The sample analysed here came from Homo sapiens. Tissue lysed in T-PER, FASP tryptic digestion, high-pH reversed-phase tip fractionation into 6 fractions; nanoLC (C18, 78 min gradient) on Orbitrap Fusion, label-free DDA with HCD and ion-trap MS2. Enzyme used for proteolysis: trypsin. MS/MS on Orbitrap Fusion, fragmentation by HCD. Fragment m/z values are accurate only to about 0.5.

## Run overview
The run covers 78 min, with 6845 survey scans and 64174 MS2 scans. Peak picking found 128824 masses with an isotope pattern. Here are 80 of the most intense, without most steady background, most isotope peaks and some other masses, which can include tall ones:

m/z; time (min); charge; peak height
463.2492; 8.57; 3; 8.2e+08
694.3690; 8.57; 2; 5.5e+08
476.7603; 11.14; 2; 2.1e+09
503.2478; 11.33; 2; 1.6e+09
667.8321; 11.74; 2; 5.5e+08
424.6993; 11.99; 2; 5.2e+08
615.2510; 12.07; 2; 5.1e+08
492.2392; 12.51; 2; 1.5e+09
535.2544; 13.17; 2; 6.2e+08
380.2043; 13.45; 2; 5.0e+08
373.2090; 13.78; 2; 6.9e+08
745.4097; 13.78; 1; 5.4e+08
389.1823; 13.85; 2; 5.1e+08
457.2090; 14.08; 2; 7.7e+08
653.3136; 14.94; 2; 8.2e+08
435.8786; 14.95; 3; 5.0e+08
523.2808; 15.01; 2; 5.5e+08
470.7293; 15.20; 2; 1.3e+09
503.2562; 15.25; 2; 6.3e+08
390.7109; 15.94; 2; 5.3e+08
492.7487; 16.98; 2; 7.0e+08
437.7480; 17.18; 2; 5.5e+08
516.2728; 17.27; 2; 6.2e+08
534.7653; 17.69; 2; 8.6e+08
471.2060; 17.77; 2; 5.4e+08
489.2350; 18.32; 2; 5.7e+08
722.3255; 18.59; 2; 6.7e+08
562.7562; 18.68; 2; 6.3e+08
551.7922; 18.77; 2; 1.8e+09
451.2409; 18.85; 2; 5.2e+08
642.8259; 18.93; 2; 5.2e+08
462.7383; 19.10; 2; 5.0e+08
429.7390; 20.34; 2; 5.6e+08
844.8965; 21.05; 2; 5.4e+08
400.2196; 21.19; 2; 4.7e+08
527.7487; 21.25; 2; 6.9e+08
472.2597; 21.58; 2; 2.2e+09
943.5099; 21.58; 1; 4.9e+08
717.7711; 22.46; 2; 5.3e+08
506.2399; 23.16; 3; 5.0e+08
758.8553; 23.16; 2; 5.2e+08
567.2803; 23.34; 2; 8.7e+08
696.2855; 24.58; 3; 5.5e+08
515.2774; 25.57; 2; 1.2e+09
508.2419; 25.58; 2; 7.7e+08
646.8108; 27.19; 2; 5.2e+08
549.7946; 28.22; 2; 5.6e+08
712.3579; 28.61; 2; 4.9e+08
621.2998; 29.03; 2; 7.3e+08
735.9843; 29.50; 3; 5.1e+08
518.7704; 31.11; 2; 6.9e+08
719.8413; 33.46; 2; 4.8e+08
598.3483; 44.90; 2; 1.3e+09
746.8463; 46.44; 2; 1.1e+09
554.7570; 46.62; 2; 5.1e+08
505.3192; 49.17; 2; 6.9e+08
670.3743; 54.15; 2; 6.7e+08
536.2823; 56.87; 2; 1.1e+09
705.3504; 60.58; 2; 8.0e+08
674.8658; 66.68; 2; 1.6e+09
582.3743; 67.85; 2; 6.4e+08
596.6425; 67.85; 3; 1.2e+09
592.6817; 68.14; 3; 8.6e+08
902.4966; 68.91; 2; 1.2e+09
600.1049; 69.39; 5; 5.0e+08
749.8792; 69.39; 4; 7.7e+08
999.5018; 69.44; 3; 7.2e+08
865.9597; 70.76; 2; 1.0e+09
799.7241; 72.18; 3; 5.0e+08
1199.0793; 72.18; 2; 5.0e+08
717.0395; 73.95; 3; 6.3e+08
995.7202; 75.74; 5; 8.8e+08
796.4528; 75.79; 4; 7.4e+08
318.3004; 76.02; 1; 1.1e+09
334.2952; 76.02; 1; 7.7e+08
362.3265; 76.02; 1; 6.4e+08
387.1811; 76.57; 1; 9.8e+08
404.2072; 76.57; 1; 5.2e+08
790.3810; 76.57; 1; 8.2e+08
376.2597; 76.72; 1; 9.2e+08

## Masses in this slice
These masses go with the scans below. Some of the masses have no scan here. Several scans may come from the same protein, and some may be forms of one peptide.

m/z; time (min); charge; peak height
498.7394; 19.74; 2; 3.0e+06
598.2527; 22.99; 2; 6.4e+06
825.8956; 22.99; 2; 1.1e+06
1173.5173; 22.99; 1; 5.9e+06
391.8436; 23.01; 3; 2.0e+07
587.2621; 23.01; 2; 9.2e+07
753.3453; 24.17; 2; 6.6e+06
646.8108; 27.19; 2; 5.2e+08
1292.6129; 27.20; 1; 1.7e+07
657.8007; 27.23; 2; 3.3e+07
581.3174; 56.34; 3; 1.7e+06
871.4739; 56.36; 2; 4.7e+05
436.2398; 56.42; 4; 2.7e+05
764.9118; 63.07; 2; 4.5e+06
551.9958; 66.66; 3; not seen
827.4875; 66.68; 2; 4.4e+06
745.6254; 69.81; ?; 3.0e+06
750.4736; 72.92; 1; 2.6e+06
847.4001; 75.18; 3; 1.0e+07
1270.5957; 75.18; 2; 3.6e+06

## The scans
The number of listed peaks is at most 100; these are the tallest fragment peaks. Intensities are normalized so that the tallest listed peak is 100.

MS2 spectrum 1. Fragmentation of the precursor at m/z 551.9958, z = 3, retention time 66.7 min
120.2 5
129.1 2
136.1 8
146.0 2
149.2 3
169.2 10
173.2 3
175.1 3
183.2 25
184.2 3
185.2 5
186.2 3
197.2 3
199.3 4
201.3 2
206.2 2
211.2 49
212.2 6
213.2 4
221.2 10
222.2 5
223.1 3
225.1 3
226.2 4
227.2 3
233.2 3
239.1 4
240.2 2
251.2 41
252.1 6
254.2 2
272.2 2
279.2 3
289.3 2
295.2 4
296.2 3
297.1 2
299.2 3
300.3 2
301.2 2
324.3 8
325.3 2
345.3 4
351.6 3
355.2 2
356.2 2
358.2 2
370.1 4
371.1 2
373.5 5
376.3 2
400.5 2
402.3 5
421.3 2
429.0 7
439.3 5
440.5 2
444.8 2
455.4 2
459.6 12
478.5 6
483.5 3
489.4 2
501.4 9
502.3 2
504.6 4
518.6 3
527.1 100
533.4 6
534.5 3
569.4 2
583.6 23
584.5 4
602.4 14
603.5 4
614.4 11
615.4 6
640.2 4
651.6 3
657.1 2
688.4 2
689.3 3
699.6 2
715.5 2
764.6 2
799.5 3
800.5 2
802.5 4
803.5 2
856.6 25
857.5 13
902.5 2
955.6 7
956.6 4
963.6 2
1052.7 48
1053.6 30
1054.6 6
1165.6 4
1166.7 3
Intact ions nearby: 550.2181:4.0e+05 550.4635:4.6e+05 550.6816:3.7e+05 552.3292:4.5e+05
Match: DYPLIPVGK(+57.02)LVLNR
Certainty: 0.90
Fragment ions:
136.1  Y immonium
175.1  y1
251.2  a2
272.2  y2-NH3
279.2  b2
289.3  y2
358.2  b3-H2O
376.3  b3
402.3  y3
459.6  y12³⁺
489.4  b4
501.4  y4
502.3  y4 13C
527.1  y9²⁺
583.6  y10²⁺
602.4  b5
603.5  b5 13C
614.4  y5
615.4  y5 13C
688.4  y12²⁺
799.5  y6
856.6  y7
857.5  y7 13C
955.6  y8
956.6  y8 13C
1052.7  y9
1053.6  y9 13C

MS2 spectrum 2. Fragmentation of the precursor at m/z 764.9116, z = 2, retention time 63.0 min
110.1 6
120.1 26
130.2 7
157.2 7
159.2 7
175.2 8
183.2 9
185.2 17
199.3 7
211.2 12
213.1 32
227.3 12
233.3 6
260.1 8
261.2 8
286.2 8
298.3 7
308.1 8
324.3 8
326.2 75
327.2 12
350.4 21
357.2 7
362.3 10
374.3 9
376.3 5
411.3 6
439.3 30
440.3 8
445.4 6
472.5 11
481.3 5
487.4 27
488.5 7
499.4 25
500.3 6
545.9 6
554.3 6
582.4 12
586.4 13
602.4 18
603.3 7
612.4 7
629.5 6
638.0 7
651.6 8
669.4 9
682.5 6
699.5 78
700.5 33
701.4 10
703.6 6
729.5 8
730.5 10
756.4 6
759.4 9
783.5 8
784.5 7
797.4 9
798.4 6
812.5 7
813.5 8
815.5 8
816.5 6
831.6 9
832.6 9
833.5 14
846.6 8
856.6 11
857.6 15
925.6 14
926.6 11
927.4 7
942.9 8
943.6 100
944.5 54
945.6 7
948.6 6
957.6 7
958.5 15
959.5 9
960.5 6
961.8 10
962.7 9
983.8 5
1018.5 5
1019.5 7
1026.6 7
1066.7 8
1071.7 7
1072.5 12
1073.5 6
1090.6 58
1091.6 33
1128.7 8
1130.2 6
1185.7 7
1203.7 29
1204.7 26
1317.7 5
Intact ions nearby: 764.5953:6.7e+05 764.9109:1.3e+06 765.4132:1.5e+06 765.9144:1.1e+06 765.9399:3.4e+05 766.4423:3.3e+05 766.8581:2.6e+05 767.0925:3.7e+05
Match: DPILFPSFIHSQK
Certainty: 0.99
Fragment ions:
110.1  H immonium
120.1  F immonium
130.2  y1-NH3
185.2  a2
213.1  b2
298.3  a3
308.1  b3-H2O
326.2  b3
362.3  y3
411.3  a4
439.3  b4
440.3  b4 13C
472.5  y8²⁺
481.3  y4-H2O
499.4  y4
500.3  y4 13C
545.9  y9²⁺
586.4  b5
602.4  y10²⁺
612.4  y5
759.4  y6
846.6  y7
925.6  y8-H2O
943.6  y8
944.5  y8 13C
1072.5  y9-H2O
1090.6  y9
1091.6  y9 13C
1185.7  y10-H2O
1203.7  y10
1204.7  y10 13C

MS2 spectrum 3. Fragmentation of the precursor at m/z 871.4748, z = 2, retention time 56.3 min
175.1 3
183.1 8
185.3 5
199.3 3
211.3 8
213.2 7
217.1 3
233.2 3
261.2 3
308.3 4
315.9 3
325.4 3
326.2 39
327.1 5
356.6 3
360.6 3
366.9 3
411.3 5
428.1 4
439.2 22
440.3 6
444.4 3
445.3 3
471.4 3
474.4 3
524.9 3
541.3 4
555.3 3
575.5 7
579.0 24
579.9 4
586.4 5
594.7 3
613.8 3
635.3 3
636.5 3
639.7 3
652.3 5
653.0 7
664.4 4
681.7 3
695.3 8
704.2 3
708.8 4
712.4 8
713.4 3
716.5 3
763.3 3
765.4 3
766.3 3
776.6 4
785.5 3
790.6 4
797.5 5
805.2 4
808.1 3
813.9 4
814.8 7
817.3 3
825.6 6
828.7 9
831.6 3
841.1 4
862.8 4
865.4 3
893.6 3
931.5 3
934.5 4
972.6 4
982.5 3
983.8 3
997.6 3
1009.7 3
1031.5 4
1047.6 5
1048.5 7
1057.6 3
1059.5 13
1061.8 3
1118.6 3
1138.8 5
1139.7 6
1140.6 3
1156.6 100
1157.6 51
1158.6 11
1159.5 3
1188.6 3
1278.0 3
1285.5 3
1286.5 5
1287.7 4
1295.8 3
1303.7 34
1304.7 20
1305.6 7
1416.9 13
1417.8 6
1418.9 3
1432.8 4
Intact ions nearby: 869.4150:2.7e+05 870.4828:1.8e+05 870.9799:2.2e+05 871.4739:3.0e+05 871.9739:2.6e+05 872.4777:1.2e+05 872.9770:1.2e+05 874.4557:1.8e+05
Relative to scan 2, this peptide measures about 213.13 Da heavier. The peaks in common include scan 2's b2, b3, b4 and b5. Shifted by that mass: scan 2's y4 to 712.4 (y5 here), y5 to 825.6 (y6 here), y6 to 972.6 (y7 here), y7 to 1059.5 (y8 here), y8 to 1156.6 (y9 here).
Match: DPILFPSFIHSQK(+57.02)R
Certainty: 0.90
Fragment ions:
175.1  y1
213.2  b2
308.3  b3-H2O
326.2  b3
411.3  a4
439.2  b4
440.3  b4 13C
579.0  y9²⁺
586.4  b5
712.4  y5
713.4  y5 13C
825.6  y6
972.6  y7
1059.5  y8
1156.6  y9
1157.6  y9 13C
1303.7  y10
1304.7  y10 13C
1416.9  y11
1417.8  y11 13C

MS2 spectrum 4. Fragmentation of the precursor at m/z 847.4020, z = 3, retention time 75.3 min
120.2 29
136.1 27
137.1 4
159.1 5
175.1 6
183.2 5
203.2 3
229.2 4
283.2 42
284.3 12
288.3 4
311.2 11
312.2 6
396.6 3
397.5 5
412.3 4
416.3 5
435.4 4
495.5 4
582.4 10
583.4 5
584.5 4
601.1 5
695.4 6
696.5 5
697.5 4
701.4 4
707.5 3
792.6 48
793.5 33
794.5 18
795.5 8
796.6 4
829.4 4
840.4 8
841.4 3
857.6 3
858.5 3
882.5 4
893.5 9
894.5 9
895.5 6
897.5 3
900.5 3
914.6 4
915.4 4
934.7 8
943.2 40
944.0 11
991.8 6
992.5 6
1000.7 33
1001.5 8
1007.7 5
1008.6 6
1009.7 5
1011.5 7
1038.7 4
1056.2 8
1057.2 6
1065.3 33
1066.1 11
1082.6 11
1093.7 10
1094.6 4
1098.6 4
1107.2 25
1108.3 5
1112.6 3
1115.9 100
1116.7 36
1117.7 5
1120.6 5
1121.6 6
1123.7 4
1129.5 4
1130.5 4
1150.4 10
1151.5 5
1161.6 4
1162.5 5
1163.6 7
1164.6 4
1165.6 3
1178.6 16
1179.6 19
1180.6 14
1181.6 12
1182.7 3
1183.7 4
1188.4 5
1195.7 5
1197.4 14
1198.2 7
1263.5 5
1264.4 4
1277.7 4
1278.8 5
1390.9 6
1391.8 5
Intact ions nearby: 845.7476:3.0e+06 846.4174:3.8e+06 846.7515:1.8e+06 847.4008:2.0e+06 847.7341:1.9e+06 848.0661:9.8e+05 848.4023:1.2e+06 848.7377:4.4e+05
Match: FYTEDGNWDLVGNNTPIFFIR + a sodium ion in place of a proton (+21.982 Da) (site open)
Certainty: 0.90
Fragment ions:
120.2  F immonium
136.1  Y immonium
159.1  W immonium
175.1  y1
283.2  a2
288.3  y2
311.2  b2
412.3  b3
435.4  y3
582.4  y4
583.4  y4 13C
792.6  y6
857.6  y14²⁺
893.5  y7
943.2  y16²⁺
1000.7  y17²⁺
1007.7  y8
1056.2  y18-H2O²⁺
1065.3  y18²⁺
1115.9  y19²⁺
1121.6  y9
1150.4  b9
1151.5  b9 13C
1178.6  y10
1197.4  y20²⁺
1263.5  b10
1264.4  b10 13C
1277.7  y11
1390.9  y12
1391.8  y12 13C

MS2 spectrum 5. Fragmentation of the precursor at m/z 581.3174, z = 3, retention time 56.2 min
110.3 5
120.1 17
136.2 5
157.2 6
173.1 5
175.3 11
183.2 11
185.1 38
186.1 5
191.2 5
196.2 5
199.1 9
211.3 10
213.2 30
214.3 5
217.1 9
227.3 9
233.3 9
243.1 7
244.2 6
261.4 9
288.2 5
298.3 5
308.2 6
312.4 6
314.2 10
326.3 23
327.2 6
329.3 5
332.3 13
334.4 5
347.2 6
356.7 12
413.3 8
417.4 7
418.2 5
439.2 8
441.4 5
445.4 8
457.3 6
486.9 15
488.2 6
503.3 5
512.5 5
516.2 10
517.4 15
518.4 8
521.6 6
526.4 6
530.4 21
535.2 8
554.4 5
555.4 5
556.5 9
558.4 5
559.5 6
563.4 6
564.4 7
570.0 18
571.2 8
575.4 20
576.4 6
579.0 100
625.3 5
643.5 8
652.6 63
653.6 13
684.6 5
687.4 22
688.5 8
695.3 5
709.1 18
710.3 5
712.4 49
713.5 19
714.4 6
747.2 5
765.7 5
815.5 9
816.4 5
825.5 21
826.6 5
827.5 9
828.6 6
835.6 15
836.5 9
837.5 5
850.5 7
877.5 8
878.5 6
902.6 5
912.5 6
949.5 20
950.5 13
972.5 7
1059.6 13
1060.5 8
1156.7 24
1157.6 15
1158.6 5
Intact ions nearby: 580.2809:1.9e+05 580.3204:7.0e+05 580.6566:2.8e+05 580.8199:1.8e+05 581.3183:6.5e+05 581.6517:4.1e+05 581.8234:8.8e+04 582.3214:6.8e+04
Same neutral mass as scan 3, at another charge and at about the same time. The peaks in common include that scan's b3, y1, y5, y6, y7, y8, y9 and y9²⁺.
Match: DPILFPSFIHSQK(+57.02)R
Certainty: 0.70
Fragment ions:
110.3  H immonium
120.1  F immonium
157.2  y1-H2O
175.3  y1
185.1  a2
213.2  b2
288.2  y4²⁺
298.3  a3
308.2  b3-H2O
326.3  b3
413.3  y6²⁺
486.9  y7²⁺
530.4  y8²⁺
570.0  y9-H2O²⁺
575.4  y4
576.4  y4 13C
579.0  y9²⁺
643.5  y10-H2O²⁺
652.6  y10²⁺
709.1  y11²⁺
712.4  y5
713.5  y5 13C
765.7  y12²⁺
825.5  y6
826.6  y6 13C
972.5  y7
1059.6  y8
1060.5  y8 13C
1156.7  y9
1157.6  y9 13C

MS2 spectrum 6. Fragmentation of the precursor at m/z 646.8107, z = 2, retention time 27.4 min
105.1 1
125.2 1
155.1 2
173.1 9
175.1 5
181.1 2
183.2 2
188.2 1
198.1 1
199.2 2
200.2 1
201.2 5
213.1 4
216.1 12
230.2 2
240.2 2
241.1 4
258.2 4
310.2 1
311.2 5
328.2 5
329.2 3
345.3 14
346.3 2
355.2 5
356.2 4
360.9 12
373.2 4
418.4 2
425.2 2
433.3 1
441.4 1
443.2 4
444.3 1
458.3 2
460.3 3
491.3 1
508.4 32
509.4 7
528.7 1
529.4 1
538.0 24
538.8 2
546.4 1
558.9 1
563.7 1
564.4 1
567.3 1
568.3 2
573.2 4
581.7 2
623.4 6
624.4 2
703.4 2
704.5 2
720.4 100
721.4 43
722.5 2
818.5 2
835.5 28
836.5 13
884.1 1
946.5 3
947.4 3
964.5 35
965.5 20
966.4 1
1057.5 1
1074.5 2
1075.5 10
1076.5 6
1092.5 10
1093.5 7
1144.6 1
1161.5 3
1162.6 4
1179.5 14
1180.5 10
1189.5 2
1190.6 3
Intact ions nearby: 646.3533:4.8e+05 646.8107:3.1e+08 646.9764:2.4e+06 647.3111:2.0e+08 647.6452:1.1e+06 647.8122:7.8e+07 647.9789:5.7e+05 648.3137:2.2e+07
Match: LSQEDPDYGIR
Certainty: 0.99
Fragment ions:
173.1  a2
175.1  y1
183.2  b2-H2O
201.2  b2
311.2  b3-H2O
328.2  y3-NH3
329.2  b3
345.3  y3
360.9  y6²⁺
508.4  y4
509.4  y4 13C
538.0  y9-H2O²⁺
573.2  b5
623.4  y5
624.4  y5 13C
703.4  y6-NH3
720.4  y6
721.4  y6 13C
835.5  y7
836.5  y7 13C
946.5  y8-H2O
964.5  y8
965.5  y8 13C
1075.5  y9-NH3
1076.5  y9-NH3 13C
1092.5  y9
1093.5  y9 13C
1161.5  y10-H2O
1162.6  y10-NH3
1179.5  y10
1180.5  y10 13C

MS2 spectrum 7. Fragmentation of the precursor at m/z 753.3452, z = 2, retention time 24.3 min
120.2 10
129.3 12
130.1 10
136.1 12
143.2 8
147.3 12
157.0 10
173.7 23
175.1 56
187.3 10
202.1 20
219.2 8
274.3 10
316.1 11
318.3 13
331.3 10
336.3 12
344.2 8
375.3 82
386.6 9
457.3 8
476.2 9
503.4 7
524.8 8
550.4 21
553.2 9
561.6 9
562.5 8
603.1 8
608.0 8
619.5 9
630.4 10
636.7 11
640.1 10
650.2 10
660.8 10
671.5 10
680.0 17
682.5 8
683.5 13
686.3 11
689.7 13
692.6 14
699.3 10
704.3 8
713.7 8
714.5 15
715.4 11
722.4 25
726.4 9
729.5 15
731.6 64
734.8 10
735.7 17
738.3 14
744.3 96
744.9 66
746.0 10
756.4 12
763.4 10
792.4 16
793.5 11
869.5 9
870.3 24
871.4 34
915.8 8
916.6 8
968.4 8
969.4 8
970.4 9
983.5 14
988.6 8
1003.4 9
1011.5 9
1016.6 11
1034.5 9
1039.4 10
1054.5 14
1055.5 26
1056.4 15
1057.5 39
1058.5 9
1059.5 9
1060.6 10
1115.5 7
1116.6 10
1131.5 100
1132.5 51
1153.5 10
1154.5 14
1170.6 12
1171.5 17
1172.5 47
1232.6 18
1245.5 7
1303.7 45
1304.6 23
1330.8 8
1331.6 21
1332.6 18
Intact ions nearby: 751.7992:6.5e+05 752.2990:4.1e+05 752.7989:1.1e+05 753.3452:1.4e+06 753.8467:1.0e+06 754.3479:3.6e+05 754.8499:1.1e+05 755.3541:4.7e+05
Match: no reliable match

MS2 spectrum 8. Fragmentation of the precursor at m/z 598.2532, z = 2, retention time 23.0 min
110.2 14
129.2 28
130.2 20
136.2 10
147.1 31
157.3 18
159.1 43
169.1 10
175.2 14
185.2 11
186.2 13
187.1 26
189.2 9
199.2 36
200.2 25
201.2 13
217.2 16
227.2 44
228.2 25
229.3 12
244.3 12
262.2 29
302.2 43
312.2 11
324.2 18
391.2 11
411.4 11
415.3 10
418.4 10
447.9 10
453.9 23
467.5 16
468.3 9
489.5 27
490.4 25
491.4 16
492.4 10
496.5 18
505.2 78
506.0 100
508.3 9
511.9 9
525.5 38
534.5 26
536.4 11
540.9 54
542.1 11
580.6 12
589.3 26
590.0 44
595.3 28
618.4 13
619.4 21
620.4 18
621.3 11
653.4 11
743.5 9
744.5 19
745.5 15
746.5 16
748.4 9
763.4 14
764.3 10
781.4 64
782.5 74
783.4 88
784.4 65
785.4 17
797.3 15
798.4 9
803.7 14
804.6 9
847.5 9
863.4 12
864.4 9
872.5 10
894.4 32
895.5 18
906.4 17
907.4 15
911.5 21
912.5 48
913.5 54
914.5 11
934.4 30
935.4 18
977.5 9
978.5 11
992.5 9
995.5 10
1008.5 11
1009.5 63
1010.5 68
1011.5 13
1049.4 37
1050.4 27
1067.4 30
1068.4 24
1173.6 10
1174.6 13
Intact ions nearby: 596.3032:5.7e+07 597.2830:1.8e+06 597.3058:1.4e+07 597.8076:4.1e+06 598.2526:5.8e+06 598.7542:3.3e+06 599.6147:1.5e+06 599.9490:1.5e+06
Match: none found

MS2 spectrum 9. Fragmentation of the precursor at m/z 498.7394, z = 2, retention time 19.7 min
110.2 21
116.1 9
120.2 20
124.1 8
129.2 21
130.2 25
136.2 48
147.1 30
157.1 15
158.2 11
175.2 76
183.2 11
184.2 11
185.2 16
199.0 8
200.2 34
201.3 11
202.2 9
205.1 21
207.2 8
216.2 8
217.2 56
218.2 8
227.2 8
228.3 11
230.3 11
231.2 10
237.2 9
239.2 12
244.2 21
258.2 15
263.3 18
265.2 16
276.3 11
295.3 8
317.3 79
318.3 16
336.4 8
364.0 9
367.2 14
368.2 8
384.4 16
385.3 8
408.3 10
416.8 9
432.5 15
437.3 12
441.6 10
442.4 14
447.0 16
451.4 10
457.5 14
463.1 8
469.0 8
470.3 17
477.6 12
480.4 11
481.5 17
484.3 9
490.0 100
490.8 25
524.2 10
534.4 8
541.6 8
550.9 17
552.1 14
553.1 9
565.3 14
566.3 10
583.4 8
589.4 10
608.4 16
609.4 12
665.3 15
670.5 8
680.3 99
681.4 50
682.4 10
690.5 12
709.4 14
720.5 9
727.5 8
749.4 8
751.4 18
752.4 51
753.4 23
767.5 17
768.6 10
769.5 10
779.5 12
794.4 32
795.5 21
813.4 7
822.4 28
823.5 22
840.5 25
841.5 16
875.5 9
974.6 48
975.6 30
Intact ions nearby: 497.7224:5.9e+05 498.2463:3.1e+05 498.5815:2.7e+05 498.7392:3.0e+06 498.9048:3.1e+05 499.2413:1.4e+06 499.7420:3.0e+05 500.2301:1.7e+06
Match: NLSVEDAAR with a sodium ion in place of a proton (+21.982 Da); the site is not settled
Certainty: 0.90
Fragment ions:
157.1  y1-H2O
175.2  y1
200.2  a2
228.3  b2 or y2-H2O
317.3  y3
432.5  y4
490.0  prec-H2O²⁺
565.3  b5
583.4  y5
680.3  b6
681.4  b6 13C
751.4  b7
822.4  b8

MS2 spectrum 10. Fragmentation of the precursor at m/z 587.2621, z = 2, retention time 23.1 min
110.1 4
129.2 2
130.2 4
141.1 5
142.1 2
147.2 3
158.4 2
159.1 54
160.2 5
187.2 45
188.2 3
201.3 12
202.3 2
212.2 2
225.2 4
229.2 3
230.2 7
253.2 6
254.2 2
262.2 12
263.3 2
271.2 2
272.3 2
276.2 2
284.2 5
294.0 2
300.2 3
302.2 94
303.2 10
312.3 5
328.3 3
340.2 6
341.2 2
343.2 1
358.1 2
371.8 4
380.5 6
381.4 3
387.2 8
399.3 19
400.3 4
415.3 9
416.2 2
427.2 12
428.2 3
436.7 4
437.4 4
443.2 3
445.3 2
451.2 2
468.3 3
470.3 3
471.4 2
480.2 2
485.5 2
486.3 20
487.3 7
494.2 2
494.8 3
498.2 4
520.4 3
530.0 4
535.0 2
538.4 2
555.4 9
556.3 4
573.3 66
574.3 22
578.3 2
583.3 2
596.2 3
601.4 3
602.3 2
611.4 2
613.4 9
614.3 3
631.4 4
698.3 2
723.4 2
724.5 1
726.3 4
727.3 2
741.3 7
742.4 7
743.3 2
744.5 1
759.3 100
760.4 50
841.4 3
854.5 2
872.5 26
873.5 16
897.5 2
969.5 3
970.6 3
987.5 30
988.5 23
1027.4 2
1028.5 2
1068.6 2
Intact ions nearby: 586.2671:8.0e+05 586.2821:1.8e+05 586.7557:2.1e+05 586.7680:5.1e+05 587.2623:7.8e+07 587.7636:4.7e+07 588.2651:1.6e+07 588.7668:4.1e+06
Match: DADLWSSHDK
Certainty: 0.99
Fragment ions:
110.1  H immonium
130.2  y1-NH3
147.2  y1
187.2  b2
262.2  y2
284.2  b3-H2O
302.2  b3
387.2  a4
399.3  y3
400.3  y3 13C
415.3  b4
416.2  b4 13C
468.3  y4-H2O
486.3  y4
487.3  y4 13C
555.4  y5-H2O
573.3  y5
574.3  y5 13C
583.3  b5-H2O
601.4  b5
741.3  y6-H2O
759.3  y6
760.4  y6 13C
854.5  y7-H2O
872.5  y7
873.5  y7 13C
969.5  y8-H2O
987.5  y8
988.5  y8 13C
1027.4  b9

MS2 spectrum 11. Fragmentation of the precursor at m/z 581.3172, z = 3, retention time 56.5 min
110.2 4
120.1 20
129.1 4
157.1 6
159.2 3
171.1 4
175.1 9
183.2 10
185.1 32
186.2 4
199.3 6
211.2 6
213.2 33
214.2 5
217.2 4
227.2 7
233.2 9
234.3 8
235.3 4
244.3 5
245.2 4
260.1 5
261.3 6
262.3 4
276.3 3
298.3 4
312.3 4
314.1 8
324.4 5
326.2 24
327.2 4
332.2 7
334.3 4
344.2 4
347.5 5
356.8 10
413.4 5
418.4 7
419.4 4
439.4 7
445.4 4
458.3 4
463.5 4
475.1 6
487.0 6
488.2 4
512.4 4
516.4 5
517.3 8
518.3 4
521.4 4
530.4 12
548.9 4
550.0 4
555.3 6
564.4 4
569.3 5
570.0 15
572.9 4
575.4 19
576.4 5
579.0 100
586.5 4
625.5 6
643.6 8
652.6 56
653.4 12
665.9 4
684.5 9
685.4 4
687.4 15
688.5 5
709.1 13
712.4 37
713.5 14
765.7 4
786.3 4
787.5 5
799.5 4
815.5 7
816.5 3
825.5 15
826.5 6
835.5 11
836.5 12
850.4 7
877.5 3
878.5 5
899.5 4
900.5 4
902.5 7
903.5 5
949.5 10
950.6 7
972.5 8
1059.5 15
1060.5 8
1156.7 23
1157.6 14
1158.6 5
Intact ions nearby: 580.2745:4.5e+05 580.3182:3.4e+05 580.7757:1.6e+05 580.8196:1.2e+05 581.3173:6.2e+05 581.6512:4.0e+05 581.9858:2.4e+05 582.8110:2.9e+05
Same neutral mass as scan 3, in a different charge state and at about the same time. Recurring here: that scan's b5, y1, y5, y6, y7, y8, y9 and y9²⁺.
Match: DPILFPSFIHSQK(+57.02)R
Certainty: 0.70
Fragment ions:
110.2  H immonium
120.1  F immonium
175.1  y1
185.1  a2
213.2  b2
326.2  b3
356.8  y5²⁺
439.4  b4
530.4  y8²⁺
570.0  y9-H2O²⁺
575.4  y4
576.4  y4 13C
579.0  y9²⁺
586.5  b5
652.6  y10²⁺
709.1  y11²⁺
712.4  y5
713.5  y5 13C
765.7  y12²⁺
825.5  y6
826.5  y6 13C
899.5  b8-H2O
972.5  y7
1059.5  y8
1060.5  y8 13C
1156.7  y9
1157.6  y9 13C

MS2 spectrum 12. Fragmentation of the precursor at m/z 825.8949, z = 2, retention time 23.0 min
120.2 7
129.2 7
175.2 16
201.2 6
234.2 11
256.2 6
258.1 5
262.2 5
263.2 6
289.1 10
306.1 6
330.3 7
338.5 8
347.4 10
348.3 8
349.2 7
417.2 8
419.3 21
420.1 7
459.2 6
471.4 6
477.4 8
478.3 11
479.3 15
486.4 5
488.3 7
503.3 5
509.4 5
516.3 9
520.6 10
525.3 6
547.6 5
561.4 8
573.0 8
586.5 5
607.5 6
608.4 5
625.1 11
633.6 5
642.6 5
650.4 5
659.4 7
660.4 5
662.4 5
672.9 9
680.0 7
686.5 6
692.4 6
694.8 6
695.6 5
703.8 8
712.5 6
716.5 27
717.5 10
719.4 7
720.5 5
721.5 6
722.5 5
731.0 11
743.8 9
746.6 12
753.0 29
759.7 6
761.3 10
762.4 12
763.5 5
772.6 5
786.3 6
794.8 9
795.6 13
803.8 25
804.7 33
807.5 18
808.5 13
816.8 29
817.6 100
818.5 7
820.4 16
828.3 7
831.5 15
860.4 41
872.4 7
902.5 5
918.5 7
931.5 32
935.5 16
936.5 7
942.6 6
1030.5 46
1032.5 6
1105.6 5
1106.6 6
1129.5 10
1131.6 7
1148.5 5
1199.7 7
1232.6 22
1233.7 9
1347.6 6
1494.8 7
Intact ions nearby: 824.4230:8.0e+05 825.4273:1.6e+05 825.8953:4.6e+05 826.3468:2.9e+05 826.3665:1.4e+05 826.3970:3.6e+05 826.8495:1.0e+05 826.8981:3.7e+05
Match: RFN(+0.98)TANDDNVTQVR
Certainty: 0.98
Fragment ions:
120.2  F immonium
129.2  a1
175.2  y1
256.2  y2-H2O
419.3  b3
420.1  b3 13C
486.4  y4-NH3
716.5  y6
717.5  y6 13C
816.8  prec-H2O²⁺
820.4  b7
831.5  y7
918.5  b8-NH3
935.5  b8
936.5  b8 13C
1032.5  b9-NH3
1148.5  b10
1232.6  y11
1233.7  y11 13C
1347.6  y12
1494.8  y13

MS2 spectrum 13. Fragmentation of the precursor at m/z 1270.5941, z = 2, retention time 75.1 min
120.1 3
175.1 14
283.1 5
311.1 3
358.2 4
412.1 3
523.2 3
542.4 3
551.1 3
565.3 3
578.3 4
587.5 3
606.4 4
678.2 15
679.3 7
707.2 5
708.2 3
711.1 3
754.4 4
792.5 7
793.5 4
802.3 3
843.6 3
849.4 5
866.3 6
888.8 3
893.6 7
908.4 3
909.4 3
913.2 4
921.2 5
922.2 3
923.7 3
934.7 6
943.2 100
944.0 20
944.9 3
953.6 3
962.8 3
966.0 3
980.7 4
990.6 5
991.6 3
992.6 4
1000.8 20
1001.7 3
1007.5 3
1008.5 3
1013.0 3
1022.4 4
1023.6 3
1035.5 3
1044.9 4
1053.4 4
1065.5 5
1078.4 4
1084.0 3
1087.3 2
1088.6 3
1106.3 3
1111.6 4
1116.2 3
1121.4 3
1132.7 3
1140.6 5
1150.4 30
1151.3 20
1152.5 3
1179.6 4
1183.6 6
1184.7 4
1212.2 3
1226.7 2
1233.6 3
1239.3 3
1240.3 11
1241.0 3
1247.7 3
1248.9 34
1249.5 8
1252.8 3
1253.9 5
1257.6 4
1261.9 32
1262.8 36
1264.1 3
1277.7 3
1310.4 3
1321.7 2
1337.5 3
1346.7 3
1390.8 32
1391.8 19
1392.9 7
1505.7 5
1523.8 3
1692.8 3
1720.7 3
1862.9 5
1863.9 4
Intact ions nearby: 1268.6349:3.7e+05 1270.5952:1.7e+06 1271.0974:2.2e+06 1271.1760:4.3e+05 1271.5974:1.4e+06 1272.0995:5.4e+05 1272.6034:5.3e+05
The same neutral mass as scan 4, at another charge and at about the same time. A modification may sit on another residue here, which would move the fragments between the two sites. Recurring here: scan 4's b3, b9, y1, y6, y7, y11, y12 and y17²⁺.
Match: FYTEDGNWDLVGNNTPIFFIR plus a sodium ion in place of a proton (+21.982 Da), site not determined
Certainty: 0.90
Fragment ions:
175.1  y1
283.1  a2
311.1  b2
412.1  b3
523.2  b4-H2O
565.3  y4-NH3
678.2  b5
679.3  b5 13C
707.2  a6
792.5  y6
793.5  y6 13C
849.4  b7
893.6  y7
990.6  y8-NH3
991.6  y8-NH3 13C
1000.8  y17²⁺
1035.5  b8
1150.4  b9
1151.3  b9 13C
1261.9  prec-H2O²⁺
1277.7  y11
1390.8  y12
1391.8  y12 13C
1720.7  a15
1862.9  y16
1863.9  y16 13C

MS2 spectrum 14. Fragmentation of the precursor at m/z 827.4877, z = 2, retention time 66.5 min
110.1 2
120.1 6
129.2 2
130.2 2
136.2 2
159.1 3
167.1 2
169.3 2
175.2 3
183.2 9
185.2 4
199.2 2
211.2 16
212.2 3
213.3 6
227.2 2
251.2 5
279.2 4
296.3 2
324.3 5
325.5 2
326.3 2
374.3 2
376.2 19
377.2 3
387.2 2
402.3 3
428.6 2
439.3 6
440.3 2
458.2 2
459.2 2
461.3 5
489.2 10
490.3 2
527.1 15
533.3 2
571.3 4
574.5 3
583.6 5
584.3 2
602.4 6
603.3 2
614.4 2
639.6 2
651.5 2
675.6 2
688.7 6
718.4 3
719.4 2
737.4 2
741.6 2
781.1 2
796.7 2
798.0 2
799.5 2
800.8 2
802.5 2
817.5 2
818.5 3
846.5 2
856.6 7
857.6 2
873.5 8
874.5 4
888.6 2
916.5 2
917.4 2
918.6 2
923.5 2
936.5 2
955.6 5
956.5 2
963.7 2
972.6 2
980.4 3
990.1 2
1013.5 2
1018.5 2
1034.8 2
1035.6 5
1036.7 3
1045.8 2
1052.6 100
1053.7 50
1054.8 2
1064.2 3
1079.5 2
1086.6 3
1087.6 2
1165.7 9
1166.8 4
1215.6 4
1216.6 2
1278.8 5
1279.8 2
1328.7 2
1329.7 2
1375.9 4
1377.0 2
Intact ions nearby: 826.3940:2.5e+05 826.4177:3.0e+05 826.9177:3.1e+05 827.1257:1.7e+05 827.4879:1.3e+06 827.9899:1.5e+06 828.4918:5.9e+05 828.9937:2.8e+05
The same neutral mass as scan 1, at another charge and at about the same time. Recurring here: scan 1's y3, y5, y6, y7, y8, y9, y9²⁺ and y10²⁺.
Match: DYPLIPVGK(+57.02)LVLNR
Certainty: 0.90
Fragment ions:
136.2  Y immonium
175.2  y1
251.2  a2
279.2  b2
376.2  b3
377.2  b3 13C
402.3  y3
461.3  a4
489.2  b4
490.3  b4 13C
527.1  y9²⁺
583.6  y10²⁺
602.4  b5
603.3  b5 13C
614.4  y5
799.5  y6
818.5  prec-H2O²⁺
856.6  y7
857.6  y7 13C
955.6  y8
956.5  y8 13C
1035.6  y9-NH3
1036.7  y9-NH3 13C
1052.6  y9
1053.7  y9 13C
1165.7  y10
1166.8  y10 13C
1278.8  y11
1279.8  y11 13C
1375.9  y12
1377.0  y12 13C

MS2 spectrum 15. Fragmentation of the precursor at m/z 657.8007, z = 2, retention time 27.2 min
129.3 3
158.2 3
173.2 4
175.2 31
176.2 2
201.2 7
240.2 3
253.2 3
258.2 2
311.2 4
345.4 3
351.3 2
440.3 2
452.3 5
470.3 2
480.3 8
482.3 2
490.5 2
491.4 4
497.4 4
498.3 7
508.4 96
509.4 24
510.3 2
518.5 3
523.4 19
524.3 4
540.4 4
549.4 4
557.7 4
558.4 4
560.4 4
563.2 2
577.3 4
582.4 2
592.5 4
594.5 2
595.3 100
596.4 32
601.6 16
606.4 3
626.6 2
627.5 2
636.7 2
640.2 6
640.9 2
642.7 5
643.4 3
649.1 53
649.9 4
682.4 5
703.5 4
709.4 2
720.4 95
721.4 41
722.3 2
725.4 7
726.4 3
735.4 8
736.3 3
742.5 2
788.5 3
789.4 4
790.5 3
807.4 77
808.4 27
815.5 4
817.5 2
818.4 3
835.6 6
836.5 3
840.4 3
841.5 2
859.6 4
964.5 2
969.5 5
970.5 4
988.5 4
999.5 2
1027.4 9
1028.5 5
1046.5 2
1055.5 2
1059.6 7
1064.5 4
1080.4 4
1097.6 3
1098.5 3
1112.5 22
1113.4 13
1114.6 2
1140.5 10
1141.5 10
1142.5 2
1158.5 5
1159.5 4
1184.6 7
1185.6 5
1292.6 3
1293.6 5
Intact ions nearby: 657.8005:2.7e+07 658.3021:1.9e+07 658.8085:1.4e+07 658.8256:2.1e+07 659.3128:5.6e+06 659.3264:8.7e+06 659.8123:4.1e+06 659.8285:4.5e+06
Match: unknown

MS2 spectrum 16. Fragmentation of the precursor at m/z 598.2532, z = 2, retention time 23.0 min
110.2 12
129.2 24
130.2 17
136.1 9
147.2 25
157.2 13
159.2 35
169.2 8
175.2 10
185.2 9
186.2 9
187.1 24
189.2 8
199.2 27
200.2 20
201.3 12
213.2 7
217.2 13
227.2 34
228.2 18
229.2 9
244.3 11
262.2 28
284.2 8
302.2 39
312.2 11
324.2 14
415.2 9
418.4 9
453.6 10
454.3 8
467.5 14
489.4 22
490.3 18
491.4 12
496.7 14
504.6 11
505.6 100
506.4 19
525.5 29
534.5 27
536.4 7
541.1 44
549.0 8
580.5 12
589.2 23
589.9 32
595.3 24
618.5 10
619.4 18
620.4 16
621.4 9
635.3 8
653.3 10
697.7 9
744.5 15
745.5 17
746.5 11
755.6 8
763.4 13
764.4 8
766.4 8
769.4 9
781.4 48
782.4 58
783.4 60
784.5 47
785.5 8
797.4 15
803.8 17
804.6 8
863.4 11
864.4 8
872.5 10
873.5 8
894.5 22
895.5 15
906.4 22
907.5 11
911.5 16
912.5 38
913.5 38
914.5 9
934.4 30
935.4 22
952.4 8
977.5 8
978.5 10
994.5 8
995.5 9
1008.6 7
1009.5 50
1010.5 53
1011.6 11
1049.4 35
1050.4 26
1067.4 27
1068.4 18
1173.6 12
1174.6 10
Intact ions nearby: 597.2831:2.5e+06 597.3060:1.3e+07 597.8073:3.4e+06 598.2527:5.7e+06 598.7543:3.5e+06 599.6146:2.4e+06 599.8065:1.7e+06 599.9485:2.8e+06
Match: no confident match

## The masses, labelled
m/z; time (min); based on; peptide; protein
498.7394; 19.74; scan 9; NLSVEDAAR + a sodium ion in place of a proton (+21.982 Da) (site open); CAT
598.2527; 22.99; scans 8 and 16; unknown; -
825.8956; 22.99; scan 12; RFN(+0.98)TANDDNVTQVR; CAT
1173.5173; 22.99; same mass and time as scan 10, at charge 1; DADLWSSHDK; SHMT1
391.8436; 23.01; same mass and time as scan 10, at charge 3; DADLWSSHDK; SHMT1
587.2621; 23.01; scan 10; DADLWSSHDK; SHMT1
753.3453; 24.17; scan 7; unknown; -
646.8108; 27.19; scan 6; LSQEDPDYGIR; CAT
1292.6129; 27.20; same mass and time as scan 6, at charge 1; LSQEDPDYGIR; CAT
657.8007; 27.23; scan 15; unknown; -
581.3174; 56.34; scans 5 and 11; DPILFPSFIHSQK(+57.02)R (uncertain); CAT, if the peptide is right
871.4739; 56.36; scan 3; DPILFPSFIHSQK(+57.02)R; CAT
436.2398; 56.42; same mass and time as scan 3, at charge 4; DPILFPSFIHSQK(+57.02)R; CAT
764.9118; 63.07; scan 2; DPILFPSFIHSQK; CAT
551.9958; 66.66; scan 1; DYPLIPVGK(+57.02)LVLNR; CAT
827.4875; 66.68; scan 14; DYPLIPVGK(+57.02)LVLNR; CAT
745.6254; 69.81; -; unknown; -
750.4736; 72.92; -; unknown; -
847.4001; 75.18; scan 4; FYTEDGNWDLVGNNTPIFFIR plus a sodium ion in place of a proton (+21.982 Da), site not determined; CAT
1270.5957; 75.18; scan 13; FYTEDGNWDLVGNNTPIFFIR plus a sodium ion in place of a proton (+21.982 Da), site not determined; CAT

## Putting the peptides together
- Scans 1, 2, 3, 4, 6, 9, 12, 13 and 14: 7 peptides of Catalase (CAT, P04040). These scans cover residues 136-170, 244-263, 307-320 and 431-444 of its 527 residues. Scans 5 and 11 may belong here too.